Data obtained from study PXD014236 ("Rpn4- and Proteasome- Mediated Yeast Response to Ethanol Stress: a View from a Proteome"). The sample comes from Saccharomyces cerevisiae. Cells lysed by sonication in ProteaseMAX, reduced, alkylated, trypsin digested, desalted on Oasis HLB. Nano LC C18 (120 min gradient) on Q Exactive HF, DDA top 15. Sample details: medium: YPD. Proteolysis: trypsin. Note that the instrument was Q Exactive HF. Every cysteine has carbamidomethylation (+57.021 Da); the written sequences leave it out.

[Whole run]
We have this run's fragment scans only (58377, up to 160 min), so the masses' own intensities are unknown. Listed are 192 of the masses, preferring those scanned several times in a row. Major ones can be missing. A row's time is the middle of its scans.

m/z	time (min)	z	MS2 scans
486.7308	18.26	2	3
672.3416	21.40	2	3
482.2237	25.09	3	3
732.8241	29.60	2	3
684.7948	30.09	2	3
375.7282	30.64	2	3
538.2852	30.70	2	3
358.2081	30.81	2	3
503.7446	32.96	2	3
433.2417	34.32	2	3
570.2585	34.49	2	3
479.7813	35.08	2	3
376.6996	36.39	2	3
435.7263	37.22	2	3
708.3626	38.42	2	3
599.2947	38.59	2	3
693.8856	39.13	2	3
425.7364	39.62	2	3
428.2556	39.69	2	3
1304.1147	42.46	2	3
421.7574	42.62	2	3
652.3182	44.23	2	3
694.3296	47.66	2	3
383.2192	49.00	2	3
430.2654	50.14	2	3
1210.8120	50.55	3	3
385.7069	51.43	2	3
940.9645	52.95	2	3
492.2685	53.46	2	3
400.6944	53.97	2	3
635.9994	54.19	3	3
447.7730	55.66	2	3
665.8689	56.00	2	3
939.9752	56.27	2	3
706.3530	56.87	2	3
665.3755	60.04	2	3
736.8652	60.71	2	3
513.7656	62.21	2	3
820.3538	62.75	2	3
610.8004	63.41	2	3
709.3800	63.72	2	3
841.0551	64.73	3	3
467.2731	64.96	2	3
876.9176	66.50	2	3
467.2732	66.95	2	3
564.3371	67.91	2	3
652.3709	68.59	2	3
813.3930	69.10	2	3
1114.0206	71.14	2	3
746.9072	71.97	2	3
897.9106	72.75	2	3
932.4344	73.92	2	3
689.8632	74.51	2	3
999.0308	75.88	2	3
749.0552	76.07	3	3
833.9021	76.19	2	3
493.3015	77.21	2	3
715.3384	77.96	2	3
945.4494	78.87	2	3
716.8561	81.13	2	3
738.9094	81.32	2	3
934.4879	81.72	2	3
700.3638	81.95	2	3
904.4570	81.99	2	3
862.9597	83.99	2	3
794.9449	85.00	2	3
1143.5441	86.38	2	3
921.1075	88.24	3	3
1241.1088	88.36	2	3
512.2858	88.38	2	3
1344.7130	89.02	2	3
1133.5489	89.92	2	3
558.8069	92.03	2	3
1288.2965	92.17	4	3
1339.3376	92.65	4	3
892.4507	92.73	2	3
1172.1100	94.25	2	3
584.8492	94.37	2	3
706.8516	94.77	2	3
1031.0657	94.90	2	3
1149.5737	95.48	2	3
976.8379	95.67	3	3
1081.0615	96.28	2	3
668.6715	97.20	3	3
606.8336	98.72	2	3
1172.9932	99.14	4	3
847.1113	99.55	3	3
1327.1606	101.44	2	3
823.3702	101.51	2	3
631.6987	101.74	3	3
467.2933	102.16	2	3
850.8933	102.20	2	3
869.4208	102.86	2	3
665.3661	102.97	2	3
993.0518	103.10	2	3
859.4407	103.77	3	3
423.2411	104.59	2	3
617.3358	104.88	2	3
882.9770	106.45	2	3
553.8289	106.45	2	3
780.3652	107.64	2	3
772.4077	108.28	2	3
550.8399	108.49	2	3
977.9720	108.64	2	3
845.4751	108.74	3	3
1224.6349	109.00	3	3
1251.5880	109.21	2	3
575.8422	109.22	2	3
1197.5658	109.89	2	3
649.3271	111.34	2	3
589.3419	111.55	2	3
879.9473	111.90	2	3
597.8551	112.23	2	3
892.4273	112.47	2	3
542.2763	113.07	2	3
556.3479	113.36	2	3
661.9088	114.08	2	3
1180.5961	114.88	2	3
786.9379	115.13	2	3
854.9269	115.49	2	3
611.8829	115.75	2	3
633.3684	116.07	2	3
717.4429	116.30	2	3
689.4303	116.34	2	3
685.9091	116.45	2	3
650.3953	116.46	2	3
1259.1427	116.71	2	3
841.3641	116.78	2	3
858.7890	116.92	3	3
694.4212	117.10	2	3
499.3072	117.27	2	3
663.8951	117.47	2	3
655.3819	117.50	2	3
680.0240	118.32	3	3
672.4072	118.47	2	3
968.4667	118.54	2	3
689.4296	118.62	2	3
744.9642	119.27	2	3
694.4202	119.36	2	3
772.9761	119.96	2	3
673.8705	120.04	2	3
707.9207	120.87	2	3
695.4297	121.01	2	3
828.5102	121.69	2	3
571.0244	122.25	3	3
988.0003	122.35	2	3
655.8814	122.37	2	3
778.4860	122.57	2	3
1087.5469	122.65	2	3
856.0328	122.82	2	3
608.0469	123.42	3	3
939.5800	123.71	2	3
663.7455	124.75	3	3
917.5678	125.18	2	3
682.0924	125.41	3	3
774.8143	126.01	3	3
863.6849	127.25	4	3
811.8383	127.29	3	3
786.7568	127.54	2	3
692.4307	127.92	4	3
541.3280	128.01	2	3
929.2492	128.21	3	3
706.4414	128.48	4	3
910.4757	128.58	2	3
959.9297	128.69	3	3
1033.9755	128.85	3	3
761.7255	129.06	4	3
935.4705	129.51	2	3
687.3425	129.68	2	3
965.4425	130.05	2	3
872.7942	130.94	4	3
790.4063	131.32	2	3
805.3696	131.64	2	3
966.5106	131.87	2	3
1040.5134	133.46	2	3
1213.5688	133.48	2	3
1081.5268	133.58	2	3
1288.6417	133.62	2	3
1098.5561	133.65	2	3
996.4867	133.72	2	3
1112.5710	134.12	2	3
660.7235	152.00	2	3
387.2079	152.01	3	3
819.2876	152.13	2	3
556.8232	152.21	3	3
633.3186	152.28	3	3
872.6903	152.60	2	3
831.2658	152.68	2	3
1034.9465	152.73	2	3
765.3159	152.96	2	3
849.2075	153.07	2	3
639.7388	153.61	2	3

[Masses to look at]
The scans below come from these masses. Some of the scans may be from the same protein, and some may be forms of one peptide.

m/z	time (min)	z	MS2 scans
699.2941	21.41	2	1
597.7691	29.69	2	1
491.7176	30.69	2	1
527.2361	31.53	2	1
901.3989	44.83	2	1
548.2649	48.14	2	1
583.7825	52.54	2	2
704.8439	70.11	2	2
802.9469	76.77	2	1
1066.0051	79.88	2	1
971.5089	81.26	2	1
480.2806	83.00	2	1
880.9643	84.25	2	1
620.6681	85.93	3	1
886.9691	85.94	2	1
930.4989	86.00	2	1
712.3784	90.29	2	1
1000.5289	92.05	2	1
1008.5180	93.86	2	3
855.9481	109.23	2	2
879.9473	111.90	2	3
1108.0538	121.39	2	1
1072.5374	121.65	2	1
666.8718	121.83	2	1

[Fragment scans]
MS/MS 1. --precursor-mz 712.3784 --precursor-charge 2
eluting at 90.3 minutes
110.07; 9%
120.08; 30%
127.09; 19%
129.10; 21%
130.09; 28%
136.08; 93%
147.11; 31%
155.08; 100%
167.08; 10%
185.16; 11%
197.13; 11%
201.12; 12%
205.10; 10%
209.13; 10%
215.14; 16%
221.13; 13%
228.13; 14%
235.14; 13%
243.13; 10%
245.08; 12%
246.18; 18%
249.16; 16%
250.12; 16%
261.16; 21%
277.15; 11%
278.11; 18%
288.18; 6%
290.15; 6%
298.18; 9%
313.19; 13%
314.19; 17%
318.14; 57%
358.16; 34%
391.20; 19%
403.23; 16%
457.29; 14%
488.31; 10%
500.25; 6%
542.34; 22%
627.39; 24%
Sequence: PGYINYLDELVK, probability 0.65
Matched peaks:
155.08 → b2+
136.08 → imm. Y
318.14 → b3+
358.16 → LDE internal
147.11 → y1+
130.09 → y1-NH3+
129.10 → y1-H2O+
127.09 → a2+
391.20 → YIN internal
278.11 → NY internal
246.18 → y2+
250.12 → NY-CO internal
215.14 → EL-CO internal
249.16 → YI-CO internal
228.13 → IN internal
245.08 → DE internal
277.15 → YI internal
488.31 → y4+
243.13 → EL internal
290.15 → a3+

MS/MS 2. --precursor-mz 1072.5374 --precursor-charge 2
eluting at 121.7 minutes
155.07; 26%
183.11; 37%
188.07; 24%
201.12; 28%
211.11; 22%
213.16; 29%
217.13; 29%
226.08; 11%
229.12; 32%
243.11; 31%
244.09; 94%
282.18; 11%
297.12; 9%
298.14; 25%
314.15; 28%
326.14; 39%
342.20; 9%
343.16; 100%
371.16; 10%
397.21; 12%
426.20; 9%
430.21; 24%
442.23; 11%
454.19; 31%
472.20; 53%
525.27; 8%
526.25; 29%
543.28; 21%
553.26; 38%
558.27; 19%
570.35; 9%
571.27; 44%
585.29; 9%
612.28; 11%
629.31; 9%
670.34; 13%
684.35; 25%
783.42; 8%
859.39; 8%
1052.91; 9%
Sequence: EVDQVIVVTVDNPFANQAW, probability 0.85
Matched peaks:
343.16 → VDQ internal
472.20 → b4+
571.27 → b5+
326.14 → b3-H2O+
553.26 → b5-H2O+
229.12 → b2+
454.19 → b4-H2O+
201.12 → a2+
314.15 → ANQ internal
684.35 → b6+
430.21 → NPFA internal
211.11 → b2-H2O+
543.28 → a5+
558.27 → PFANQ internal
442.23 → VDQV internal
426.20 → VDNP internal
629.31 → PFANQA internal
783.42 → b7+

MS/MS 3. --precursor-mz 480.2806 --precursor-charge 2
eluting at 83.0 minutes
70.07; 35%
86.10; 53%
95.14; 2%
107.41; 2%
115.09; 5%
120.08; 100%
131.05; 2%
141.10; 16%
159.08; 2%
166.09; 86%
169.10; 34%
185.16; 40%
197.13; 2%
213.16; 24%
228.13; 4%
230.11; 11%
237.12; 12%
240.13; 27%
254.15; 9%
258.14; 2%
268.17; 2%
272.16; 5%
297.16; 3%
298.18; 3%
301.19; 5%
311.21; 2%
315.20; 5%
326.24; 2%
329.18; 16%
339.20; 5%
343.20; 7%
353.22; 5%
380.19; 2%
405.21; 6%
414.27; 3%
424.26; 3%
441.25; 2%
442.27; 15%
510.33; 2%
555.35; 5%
Sequence: VIITGAPAAF, probability 0.98
Matched peaks:
120.08 → imm. F
166.09 → y1+
86.10 → imm. L/I
185.16 → a2+
70.07 → imm. P
169.10 → AP internal
240.13 → APA internal
213.16 → b2+
141.10 → AP-CO internal
237.12 → y2+
230.11 → TGA internal
254.15 → ITG-H2O internal
343.20 → ITGA internal
405.21 → y4+
555.35 → b6+
272.16 → ITG internal
297.16 → GAPA internal
159.08 → TG internal
326.24 → b3+

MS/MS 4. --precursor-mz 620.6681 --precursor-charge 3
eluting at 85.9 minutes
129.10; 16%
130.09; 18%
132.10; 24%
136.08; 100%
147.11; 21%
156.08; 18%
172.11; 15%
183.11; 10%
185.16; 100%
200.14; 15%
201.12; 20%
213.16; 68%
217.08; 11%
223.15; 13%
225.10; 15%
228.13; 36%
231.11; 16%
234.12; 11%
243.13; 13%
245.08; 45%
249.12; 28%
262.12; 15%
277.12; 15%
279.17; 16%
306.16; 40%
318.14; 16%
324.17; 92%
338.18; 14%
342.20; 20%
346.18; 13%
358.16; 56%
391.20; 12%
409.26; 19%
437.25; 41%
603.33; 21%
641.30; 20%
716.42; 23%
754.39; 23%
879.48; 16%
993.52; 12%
Sequence: VSHIPGYINYLDELVK, probability 0.99
Matched peaks:
136.08 → imm. Y
324.17 → b3+
358.16 → LDE internal
437.25 → b4+
306.16 → b3-H2O+
716.42 → y6+
754.39 → b7+
603.33 → y5+
147.11 → y1+
342.20 → ELV internal
409.26 → a4+
130.09 → y1-NH3+
129.10 → y1-H2O+
879.48 → y7+
318.14 → PGY internal
338.18 → SHI internal
993.52 → y8+
391.20 → YIN internal

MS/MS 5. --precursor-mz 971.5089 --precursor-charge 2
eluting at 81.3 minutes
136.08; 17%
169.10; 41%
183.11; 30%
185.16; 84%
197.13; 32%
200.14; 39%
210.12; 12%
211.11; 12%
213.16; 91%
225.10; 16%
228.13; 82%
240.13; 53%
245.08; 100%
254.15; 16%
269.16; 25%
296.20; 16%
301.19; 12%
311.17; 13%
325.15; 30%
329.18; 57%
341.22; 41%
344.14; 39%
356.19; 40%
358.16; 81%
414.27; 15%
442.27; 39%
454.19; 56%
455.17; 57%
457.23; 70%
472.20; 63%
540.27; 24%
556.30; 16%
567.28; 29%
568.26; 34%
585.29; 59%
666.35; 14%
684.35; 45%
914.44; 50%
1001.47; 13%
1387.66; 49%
Sequence: VIITGAPAAFSPTCTVSHI, probability 0.90
Matched peaks:
213.16 → b2+
185.16 → a2+
240.13 → APA internal
914.44 → y8+
1387.66 → y13+
356.19 → y3+
269.16 → y2+
556.30 → y5+
1001.47 → y9+
311.17 → APAA internal

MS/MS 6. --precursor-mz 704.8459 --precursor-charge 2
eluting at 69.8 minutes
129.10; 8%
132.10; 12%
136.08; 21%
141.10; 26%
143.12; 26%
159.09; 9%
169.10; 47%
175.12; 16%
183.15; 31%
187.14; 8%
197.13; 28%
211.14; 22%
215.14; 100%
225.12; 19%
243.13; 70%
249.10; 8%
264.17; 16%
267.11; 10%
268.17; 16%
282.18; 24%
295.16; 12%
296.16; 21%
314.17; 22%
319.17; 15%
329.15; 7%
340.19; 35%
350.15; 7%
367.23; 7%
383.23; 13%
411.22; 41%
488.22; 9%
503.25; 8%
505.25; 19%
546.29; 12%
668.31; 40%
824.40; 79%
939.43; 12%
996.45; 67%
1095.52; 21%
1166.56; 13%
Sequence: ELAVGDGVYWSGR, probability 0.99
Matched peaks:
215.14 → a2+
824.40 → y7+
243.13 → b2+
996.45 → y9+
668.31 → y5+
314.17 → b3+
136.08 → imm. Y
296.16 → b3-H2O+
1095.52 → y10+
505.25 → y4+
225.12 → b2-H2O+
175.12 → y1+
319.17 → y3+
1166.56 → y11+
939.43 → y8+
488.22 → y4-NH3+
159.09 → imm. W
329.15 → VGDG internal
350.15 → YW internal

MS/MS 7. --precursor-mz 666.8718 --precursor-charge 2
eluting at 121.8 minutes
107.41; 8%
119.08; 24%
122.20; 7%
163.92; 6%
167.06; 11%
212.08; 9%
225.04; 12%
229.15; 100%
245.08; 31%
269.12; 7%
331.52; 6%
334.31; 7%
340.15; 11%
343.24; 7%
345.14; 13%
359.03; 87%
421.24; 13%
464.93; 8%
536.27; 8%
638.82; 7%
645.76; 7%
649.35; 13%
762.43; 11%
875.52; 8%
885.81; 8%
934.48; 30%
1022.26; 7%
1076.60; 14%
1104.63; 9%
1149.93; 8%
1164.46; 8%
Sequence: no peptide assigned

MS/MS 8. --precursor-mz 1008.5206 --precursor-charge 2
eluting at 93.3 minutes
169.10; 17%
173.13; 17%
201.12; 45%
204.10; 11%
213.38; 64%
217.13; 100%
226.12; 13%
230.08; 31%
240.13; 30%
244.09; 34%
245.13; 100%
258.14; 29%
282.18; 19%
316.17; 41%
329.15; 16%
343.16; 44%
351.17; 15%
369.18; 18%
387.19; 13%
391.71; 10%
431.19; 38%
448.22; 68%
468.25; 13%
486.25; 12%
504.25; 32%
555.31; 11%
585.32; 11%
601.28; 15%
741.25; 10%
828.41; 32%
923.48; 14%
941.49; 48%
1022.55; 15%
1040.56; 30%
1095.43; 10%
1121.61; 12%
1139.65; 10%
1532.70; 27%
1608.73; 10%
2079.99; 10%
Sequence: EKEVDQVIVVTVDNPFAN, probability 0.99
Matched peaks:
448.22 → y4+
941.49 → b8+
343.16 → VDQ internal
316.17 → PFA internal
431.19 → y4-NH3+
828.41 → b7+
240.13 → b2-H2O+
1040.56 → b9+
258.14 → b2+
369.18 → b3-H2O+
329.15 → VDN internal
351.17 → y3+
1022.55 → b9-H2O+
601.28 → b5+
923.48 → b8-H2O+
387.19 → b3+
468.25 → b4-H2O+
1121.61 → b10-H2O+
486.25 → b4+
204.10 → y2+

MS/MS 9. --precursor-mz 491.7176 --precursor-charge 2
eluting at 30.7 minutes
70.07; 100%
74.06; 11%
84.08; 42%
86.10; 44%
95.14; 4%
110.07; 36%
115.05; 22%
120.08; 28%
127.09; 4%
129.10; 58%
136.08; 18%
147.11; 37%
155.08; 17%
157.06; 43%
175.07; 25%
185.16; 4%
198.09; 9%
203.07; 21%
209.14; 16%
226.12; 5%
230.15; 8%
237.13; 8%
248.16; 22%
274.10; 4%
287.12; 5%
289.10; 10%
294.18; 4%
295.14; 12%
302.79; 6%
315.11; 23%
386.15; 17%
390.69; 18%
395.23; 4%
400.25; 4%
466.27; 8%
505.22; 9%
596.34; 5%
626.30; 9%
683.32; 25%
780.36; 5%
Sequence: SDPGCAFTK, probability 0.99
Matched peaks:
70.07 → imm. P
129.10 → y1-H2O+
84.08 → imm. K-NH3
147.11 → y1+
120.08 → imm. F
683.32 → y6+
175.07 → a2+
315.11 → PGC internal
248.16 → y2+
203.07 → b2+
390.69 → y7++
386.15 → PGCA internal
155.08 → PG internal
74.06 → imm. T
289.10 → GCA internal
626.30 → y5+
230.15 → y2-H2O+
466.27 → y4+
780.36 → y7+
395.23 → y3+
127.09 → PG-CO internal

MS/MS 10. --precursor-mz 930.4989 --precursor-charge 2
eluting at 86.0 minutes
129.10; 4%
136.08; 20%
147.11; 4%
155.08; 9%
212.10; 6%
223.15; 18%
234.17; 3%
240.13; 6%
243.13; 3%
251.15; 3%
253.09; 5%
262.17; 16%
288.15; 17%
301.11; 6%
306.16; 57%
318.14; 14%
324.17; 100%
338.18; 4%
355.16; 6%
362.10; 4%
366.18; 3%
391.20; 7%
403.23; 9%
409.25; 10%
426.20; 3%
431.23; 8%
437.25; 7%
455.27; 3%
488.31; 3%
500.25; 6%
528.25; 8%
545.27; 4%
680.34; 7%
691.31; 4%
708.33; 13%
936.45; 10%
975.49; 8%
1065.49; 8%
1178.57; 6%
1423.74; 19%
The same neutral mass as scan 4, at another charge and at about the same time. The peaks in common include scan 4's b3+, b4+ and y1+.
Sequence: VSHIPGYINYLDELVK, probability 0.65
Matched peaks:
324.17 → b3+
306.16 → b3-H2O+
136.08 → imm. Y
1423.74 → y12+
223.15 → HI-CO internal
318.14 → PGY internal
708.33 → PGYINY internal
409.25 → a4+
155.08 → PG internal
431.23 → IPGY internal
391.20 → YIN internal
437.25 → b4+
338.18 → SHI internal
129.10 → y1-H2O+
147.11 → y1+
545.27 → PGYIN internal
251.15 → HI internal
243.13 → EL internal
488.31 → y4+

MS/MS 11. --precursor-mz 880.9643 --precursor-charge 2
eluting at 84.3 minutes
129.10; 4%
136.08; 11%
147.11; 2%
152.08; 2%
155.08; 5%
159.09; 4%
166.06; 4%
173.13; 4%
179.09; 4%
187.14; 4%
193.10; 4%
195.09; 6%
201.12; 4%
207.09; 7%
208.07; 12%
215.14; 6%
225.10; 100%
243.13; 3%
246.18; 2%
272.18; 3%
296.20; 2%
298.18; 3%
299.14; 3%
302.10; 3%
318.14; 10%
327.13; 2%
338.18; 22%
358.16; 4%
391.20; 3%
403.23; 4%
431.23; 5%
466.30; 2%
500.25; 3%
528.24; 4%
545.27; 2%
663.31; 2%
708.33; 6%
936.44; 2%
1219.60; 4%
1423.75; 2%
Compared with scan 4, this peptide measures about 99.07 Da lighter. The peaks in common include scan 4's y1+. Moved by the same mass: that scan's b3+ to 225.10 (b2+ here), b4+ to 338.18 (b3+ here).
Sequence: SHIPGYINYLDELVK, probability 0.60
Matched peaks:
225.10 → b2+
338.18 → b3+
136.08 → imm. Y
318.14 → PGY internal
207.09 → b2-H2O+
215.14 → EL-CO internal
708.33 → PGYINY internal
431.23 → IPGY internal
155.08 → PG internal
129.10 → y1-H2O+
358.16 → LDE internal
243.13 → EL internal
391.20 → YIN internal
1423.75 → y12+
545.27 → PGYIN internal
246.18 → y2+
147.11 → y1+

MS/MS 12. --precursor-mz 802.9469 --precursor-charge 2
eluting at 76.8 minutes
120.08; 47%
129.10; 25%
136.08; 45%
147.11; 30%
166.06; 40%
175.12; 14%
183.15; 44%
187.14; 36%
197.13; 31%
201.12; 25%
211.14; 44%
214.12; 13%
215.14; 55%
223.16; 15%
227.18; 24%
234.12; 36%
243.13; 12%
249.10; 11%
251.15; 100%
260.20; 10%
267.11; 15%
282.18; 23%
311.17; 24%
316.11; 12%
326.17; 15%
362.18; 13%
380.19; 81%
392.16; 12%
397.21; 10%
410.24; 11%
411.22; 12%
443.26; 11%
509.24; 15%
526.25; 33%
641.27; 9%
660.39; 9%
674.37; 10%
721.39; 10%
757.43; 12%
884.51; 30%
Sequence: IHELIDPIAEDVLK, probability 0.90
Matched peaks:
251.15 → b2+
380.19 → b3+
526.25 → PIAED internal
884.51 → y8+
147.11 → y1+
129.10 → y1-H2O+
282.18 → PIA internal
326.17 → IDP internal
223.16 → a2+
362.18 → b3-H2O+
411.22 → PIAE internal
316.11 → AED internal
260.20 → y2+
721.39 → b6+
397.21 → DPIA internal
674.37 → y6+

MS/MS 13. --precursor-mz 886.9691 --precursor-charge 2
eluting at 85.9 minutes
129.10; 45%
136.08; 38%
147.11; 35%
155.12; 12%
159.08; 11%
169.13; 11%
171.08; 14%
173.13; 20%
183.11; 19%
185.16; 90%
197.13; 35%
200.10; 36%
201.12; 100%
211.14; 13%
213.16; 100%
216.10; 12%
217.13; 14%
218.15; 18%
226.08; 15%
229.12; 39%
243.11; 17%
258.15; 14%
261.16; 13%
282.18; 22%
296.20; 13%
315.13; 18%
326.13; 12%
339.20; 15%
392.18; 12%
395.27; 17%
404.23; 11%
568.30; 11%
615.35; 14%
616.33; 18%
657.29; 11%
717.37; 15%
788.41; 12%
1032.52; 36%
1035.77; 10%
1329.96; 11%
Sequence: IVVTVDNPFANQAWAK, probability 0.90
Matched peaks:
213.16 → b2+
201.12 → y2-NH3+
185.16 → a2+
129.10 → y1-H2O+
200.10 → QA internal
1032.52 → y9+
147.11 → y1+
218.15 → y2+
395.27 → b4-H2O+
243.11 → NQ internal
717.37 → y6+
788.41 → y7+
404.23 → y3+

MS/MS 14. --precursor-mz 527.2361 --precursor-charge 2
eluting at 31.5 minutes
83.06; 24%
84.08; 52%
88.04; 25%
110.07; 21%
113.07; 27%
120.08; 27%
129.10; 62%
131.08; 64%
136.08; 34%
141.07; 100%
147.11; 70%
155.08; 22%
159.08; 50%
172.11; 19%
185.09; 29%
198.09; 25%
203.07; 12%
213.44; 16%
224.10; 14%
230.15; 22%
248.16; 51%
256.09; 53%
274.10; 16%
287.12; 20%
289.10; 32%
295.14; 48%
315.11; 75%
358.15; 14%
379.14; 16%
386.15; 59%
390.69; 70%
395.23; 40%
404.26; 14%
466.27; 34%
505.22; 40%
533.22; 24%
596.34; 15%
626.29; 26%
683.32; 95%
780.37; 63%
Compared with scan 9, the neutral mass is about 71.04 Da heavier. Shared peaks include that scan's y1+, y2+, y3+, y4+, y5+, y6+, y7+ and y7++. Shifted by that mass: scan 9's b2+ to 274.10 (b3+ here).
Sequence: ASDPGCAFTK, probability 0.99
Matched peaks:
141.07 → b2-H2O+
683.32 → y6+
315.11 → PGC internal
390.69 → y7++
147.11 → y1+
131.08 → a2+
780.37 → y7+
129.10 → y1-H2O+
386.15 → PGCA internal
256.09 → b3-H2O+
84.08 → imm. K-NH3
248.16 → y2+
159.08 → b2+
395.23 → y3+
466.27 → y4+
289.10 → GCA internal
120.08 → imm. F
626.29 → y5+
88.04 → imm. D
533.22 → PGCAF internal
230.15 → y2-H2O+
155.08 → PG internal
274.10 → b3+
379.14 → CAF internal
203.07 → SD internal

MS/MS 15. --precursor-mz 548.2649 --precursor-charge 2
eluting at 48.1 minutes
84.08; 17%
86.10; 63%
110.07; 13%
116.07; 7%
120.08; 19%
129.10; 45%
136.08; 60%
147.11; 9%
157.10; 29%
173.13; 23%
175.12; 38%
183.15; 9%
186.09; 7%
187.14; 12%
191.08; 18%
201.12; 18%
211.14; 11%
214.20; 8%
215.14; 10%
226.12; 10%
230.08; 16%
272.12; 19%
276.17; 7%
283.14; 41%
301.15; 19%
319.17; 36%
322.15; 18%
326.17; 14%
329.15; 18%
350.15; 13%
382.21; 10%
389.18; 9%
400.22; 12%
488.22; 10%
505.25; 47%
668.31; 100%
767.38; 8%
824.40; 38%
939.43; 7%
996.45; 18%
Compared with scan 6, the neutral mass is about 313.16 Da lighter. The peaks in common include that scan's y1+, y3+, y4+, y5+, y7+, y8+ and y9+.
Sequence: VGDGVYWSGR, probability 0.99
Matched peaks:
668.31 → y5+
136.08 → imm. Y
505.25 → y4+
129.10 → a2+
824.40 → y7+
175.12 → y1+
319.17 → y3+
157.10 → b2+
301.15 → a4+
272.12 → b3+
329.15 → b4+
996.45 → y9+
322.15 → YW-CO internal
230.08 → GDG internal
350.15 → YW internal
488.22 → y4-NH3+
767.38 → y6+
939.43 → y8+

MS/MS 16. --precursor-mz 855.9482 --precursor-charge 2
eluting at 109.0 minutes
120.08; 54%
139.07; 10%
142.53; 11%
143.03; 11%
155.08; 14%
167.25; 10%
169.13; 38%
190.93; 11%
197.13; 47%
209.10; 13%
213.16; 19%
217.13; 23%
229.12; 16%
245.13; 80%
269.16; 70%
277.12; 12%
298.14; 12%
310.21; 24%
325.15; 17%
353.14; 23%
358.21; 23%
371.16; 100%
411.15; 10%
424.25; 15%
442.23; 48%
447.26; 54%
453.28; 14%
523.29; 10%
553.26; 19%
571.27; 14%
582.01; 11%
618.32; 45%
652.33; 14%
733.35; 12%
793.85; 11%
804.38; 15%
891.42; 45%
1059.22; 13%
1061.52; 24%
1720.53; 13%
Sequence: PGTDVTVSSVESVLAHL, probability 0.90
Matched peaks:
371.16 → b4+
269.16 → y2+
353.14 → b4-H2O+
553.26 → b6-H2O+
453.28 → y4+
652.33 → b7-H2O+
571.27 → b6+
155.08 → b2+

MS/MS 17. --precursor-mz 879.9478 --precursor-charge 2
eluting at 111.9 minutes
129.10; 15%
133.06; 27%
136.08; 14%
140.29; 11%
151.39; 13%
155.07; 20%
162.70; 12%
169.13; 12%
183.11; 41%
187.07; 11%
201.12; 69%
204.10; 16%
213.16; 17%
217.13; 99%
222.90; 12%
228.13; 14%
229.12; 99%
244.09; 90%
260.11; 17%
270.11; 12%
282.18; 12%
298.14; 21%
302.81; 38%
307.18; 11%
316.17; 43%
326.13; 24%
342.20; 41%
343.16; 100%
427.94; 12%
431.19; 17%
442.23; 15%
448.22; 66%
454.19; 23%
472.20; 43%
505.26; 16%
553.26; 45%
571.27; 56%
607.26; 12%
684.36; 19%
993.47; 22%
Relative to scan 8, the neutral mass is about 257.15 Da lighter. The peaks in common include that scan's y2+ and y4+. Shifted by that mass: scan 8's b7+ to 571.27 (b5+ here), b8+ to 684.36 (b6+ here).
Sequence: EVDQVIVVTVDNPFAN, probability 0.90
Matched peaks:
343.16 → VDQ internal
229.12 → b2+
244.09 → DQ internal
201.12 → a2+
448.22 → y4+
571.27 → b5+
553.26 → b5-H2O+
472.20 → b4+
316.17 → PFA internal
133.06 → y1+
326.13 → b3-H2O+
454.19 → b4-H2O+
684.36 → b6+
213.16 → VI internal
431.19 → y4-NH3+
204.10 → y2+
442.23 → VDQV internal
228.13 → QV internal
187.07 → y2-NH3+

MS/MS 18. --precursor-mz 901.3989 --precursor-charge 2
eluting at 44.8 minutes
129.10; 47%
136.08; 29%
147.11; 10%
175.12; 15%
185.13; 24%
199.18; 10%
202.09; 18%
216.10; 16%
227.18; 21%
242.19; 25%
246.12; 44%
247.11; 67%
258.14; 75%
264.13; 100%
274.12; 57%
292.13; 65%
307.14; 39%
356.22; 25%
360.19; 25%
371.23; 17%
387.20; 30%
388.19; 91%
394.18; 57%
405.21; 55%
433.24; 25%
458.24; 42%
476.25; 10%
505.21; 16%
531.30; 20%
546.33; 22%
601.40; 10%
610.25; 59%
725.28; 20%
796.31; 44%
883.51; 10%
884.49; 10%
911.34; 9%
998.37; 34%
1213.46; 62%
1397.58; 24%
Sequence: QYIAISQSDADSESCK, probability 0.99
Matched peaks:
264.13 → a2+
388.19 → b3-NH3+
292.13 → b2+
1213.46 → y11+
610.25 → y5+
394.18 → y3+
274.12 → b2-H2O+
405.21 → b3+
129.10 → y1-H2O+
796.31 → y7+
458.24 → b4-H2O+
307.14 → y2+
998.37 → y9+
387.20 → b3-H2O+
136.08 → imm. Y
185.13 → IA internal
1397.58 → y13+
725.28 → y6+
216.10 → SQ internal
505.21 → y4-H2O+
147.11 → y1+
476.25 → b4+
911.34 → y8+

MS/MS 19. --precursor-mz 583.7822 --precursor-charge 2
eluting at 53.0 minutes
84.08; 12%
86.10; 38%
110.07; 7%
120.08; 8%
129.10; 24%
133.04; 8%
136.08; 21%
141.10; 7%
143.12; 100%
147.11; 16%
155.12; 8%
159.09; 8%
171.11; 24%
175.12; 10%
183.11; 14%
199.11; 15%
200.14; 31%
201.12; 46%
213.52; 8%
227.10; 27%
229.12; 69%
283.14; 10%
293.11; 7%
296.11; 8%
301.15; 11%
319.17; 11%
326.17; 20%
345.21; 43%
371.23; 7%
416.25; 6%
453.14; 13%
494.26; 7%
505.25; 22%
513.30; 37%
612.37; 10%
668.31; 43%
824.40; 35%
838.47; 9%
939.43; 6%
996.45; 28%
Compared with scan 15, the neutral mass is about 71.03 Da heavier. Shared peaks include scan 15's y1+, y3+, y4+, y5+, y7+, y8+ and y9+.
Sequence: AVGDGVYWSGR, probability 0.99
Matched peaks:
143.12 → a2+
668.31 → y5+
824.40 → y7+
200.14 → a3+
996.45 → y9+
171.11 → b2+
505.25 → y4+
136.08 → imm. Y
319.17 → y3+
175.12 → y1+
159.09 → imm. W
939.43 → y8+

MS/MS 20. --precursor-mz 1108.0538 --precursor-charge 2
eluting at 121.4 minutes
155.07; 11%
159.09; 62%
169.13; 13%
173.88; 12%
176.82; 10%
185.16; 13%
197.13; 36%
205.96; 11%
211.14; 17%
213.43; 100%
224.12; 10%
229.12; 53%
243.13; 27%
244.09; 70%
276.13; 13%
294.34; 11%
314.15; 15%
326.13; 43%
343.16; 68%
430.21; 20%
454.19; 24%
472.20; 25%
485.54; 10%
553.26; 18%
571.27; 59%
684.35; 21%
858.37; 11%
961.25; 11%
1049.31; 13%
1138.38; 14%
Relative to scan 2, this peptide measures about 71.03 Da heavier. Shared peaks include that scan's b2+, b4+, b5+ and b6+.
Sequence: EVDQVIVVTVDNPFANQAWA, probability 0.90
Matched peaks:
343.16 → VDQ internal
159.09 → imm. W
571.27 → b5+
229.12 → b2+
326.13 → b3-H2O+
472.20 → b4+
454.19 → b4-H2O+
684.35 → b6+
430.21 → NPFA internal
553.26 → b5-H2O+
314.15 → ANQ internal
276.13 → y2+

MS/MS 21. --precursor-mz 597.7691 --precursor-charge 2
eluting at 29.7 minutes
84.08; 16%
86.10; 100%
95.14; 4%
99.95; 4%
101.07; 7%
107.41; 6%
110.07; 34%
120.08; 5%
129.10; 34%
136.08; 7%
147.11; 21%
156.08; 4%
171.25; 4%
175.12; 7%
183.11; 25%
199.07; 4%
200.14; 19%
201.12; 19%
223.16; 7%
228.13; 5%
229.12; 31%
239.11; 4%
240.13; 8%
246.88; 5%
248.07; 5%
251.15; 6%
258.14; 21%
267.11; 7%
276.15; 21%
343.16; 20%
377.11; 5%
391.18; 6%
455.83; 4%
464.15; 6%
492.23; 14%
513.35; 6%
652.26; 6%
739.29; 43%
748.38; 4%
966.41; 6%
Sequence: LDNISCTDEK, probability 0.99
Matched peaks:
86.10 → imm. L/I
739.29 → y6+
129.10 → y1-H2O+
229.12 → b2+
147.11 → y1+
258.14 → y2-H2O+
276.15 → y2+
343.16 → b3+
201.12 → a2+
200.14 → NI-CO internal
84.08 → imm. K-NH3
492.23 → y4+
391.18 → y3+
464.15 → SCTD internal
966.41 → y8+
652.26 → y5+
248.07 → SC internal
377.11 → CTD internal
228.13 → NI internal

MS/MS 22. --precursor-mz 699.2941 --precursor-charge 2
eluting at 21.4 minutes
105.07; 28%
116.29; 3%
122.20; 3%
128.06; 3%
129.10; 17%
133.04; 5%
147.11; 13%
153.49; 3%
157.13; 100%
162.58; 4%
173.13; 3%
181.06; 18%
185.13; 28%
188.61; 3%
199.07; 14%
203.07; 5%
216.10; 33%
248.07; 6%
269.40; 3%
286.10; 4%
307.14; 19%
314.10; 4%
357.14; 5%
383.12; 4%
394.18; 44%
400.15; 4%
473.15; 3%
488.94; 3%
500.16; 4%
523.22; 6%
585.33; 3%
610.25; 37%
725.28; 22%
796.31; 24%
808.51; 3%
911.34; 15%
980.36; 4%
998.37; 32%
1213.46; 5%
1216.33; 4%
Relative to scan 18, the neutral mass is about 404.21 Da lighter. Recurring here: that scan's y2+, y3+, y5+, y6+, y7+, y8+, y9+ and y11+.
Sequence: AISQSDADSESCK, probability 0.99
Matched peaks:
157.13 → a2+
394.18 → y3+
610.25 → y5+
216.10 → SQ internal
998.37 → y9+
185.13 → b2+
796.31 → y7+
725.28 → y6+
307.14 → y2+
129.10 → y1-H2O+
911.34 → y8+
147.11 → y1+
248.07 → SC internal
523.22 → y4+
1213.46 → y11+
203.07 → SD internal
133.04 → imm. C(cam)
980.36 → y9-H2O+

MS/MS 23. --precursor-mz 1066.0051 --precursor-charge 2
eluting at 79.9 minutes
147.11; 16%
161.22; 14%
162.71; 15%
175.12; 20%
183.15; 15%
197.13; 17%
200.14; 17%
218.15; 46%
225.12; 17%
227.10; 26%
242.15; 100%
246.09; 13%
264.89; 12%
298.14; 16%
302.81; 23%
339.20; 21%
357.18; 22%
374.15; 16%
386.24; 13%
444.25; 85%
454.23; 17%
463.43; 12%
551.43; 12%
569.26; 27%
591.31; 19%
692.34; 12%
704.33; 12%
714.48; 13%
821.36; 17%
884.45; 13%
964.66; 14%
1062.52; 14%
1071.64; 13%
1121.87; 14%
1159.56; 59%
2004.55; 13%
Sequence: LQMNLENEPLQDDFPEAK, probability 0.90
Matched peaks:
242.15 → b2+
444.25 → y4+
1159.56 → y10+
218.15 → y2+
569.26 → PLQDD internal
227.10 → EP internal
357.18 → NLE internal
339.20 → PLQ internal
591.31 → y5+
821.36 → y7+
454.23 → NEPL internal
225.12 → b2-NH3+
200.14 → y2-H2O+
298.14 → PEA internal
147.11 → y1+
374.15 → QMN internal
1062.52 → y9+
246.09 → MN internal

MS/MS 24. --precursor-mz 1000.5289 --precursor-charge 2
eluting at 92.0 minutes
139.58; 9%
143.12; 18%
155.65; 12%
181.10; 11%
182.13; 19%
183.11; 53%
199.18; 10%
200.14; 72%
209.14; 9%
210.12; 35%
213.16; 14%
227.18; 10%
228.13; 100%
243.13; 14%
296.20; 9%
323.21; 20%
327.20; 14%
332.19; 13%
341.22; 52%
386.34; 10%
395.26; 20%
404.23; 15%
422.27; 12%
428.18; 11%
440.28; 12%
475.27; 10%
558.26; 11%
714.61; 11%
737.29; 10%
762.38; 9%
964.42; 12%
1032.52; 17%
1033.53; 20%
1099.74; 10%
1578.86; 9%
Relative to scan 13, the neutral mass is about 227.12 Da heavier. The peaks in common include that scan's y3+ and y9+. Shifted by that mass: that scan's b2+ to 440.28 (b4+ here).
Sequence: QVIVVTVDNPFANQAWAK, probability 0.90
Matched peaks:
228.13 → b2+
200.14 → a2+
341.22 → b3+
210.12 → b2-H2O+
1033.53 → y9+ iso1
323.21 → b3-H2O+
1032.52 → y9+
404.23 → y3+
213.16 → VI internal
440.28 → b4+
422.27 → b4-H2O+
475.27 → y4+

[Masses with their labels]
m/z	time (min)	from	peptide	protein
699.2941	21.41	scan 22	AISQSDADSESCK	AHP1
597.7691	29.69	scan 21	LDNISCTDEK	LSM2
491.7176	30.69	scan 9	SDPGCAFTK	AHP1
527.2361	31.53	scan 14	ASDPGCAFTK	AHP1
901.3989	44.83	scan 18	QYIAISQSDADSESCK	AHP1
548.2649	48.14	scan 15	VGDGVYWSGR	AHP1
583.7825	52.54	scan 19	AVGDGVYWSGR	AHP1
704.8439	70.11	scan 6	ELAVGDGVYWSGR	AHP1
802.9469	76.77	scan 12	IHELIDPIAEDVLK	MTR10
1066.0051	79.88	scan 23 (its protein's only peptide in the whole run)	LQMNLENEPLQDDFPEAK	PXL1 (rests on one peptide)
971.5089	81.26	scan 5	VIITGAPAAFSPTCTVSHI	AHP1
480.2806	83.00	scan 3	VIITGAPAAF	AHP1
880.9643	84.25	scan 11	SHIPGYINYLDELVK (uncertain)	AHP1, if the peptide is right
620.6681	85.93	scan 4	VSHIPGYINYLDELVK	AHP1
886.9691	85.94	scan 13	IVVTVDNPFANQAWAK	AHP1
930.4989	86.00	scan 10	VSHIPGYINYLDELVK (uncertain)	AHP1, if the peptide is right
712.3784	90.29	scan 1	PGYINYLDELVK (uncertain)	AHP1, if the peptide is right
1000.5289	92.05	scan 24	QVIVVTVDNPFANQAWAK	AHP1
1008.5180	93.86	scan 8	EKEVDQVIVVTVDNPFAN	AHP1
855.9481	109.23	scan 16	PGTDVTVSSVESVLAHL	AHP1
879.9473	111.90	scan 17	EVDQVIVVTVDNPFAN	AHP1
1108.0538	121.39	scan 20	EVDQVIVVTVDNPFANQAWA	AHP1
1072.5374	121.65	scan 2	EVDQVIVVTVDNPFANQAW	AHP1
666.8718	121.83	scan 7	not assigned	-

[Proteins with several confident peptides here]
- Scans 2, 3, 4, 5, 6, 8, 9, 13, 14, 15, 16, 17, 18, 19, 20, 22 and 24: 17 peptides of Peroxiredoxin AHP1 (AHP1, P38013). These scans cover residues 17-32, 49-102, 115-124, 129-141 and 160-176 of its 176 residues. Scans 1, 10 and 11 may belong here too.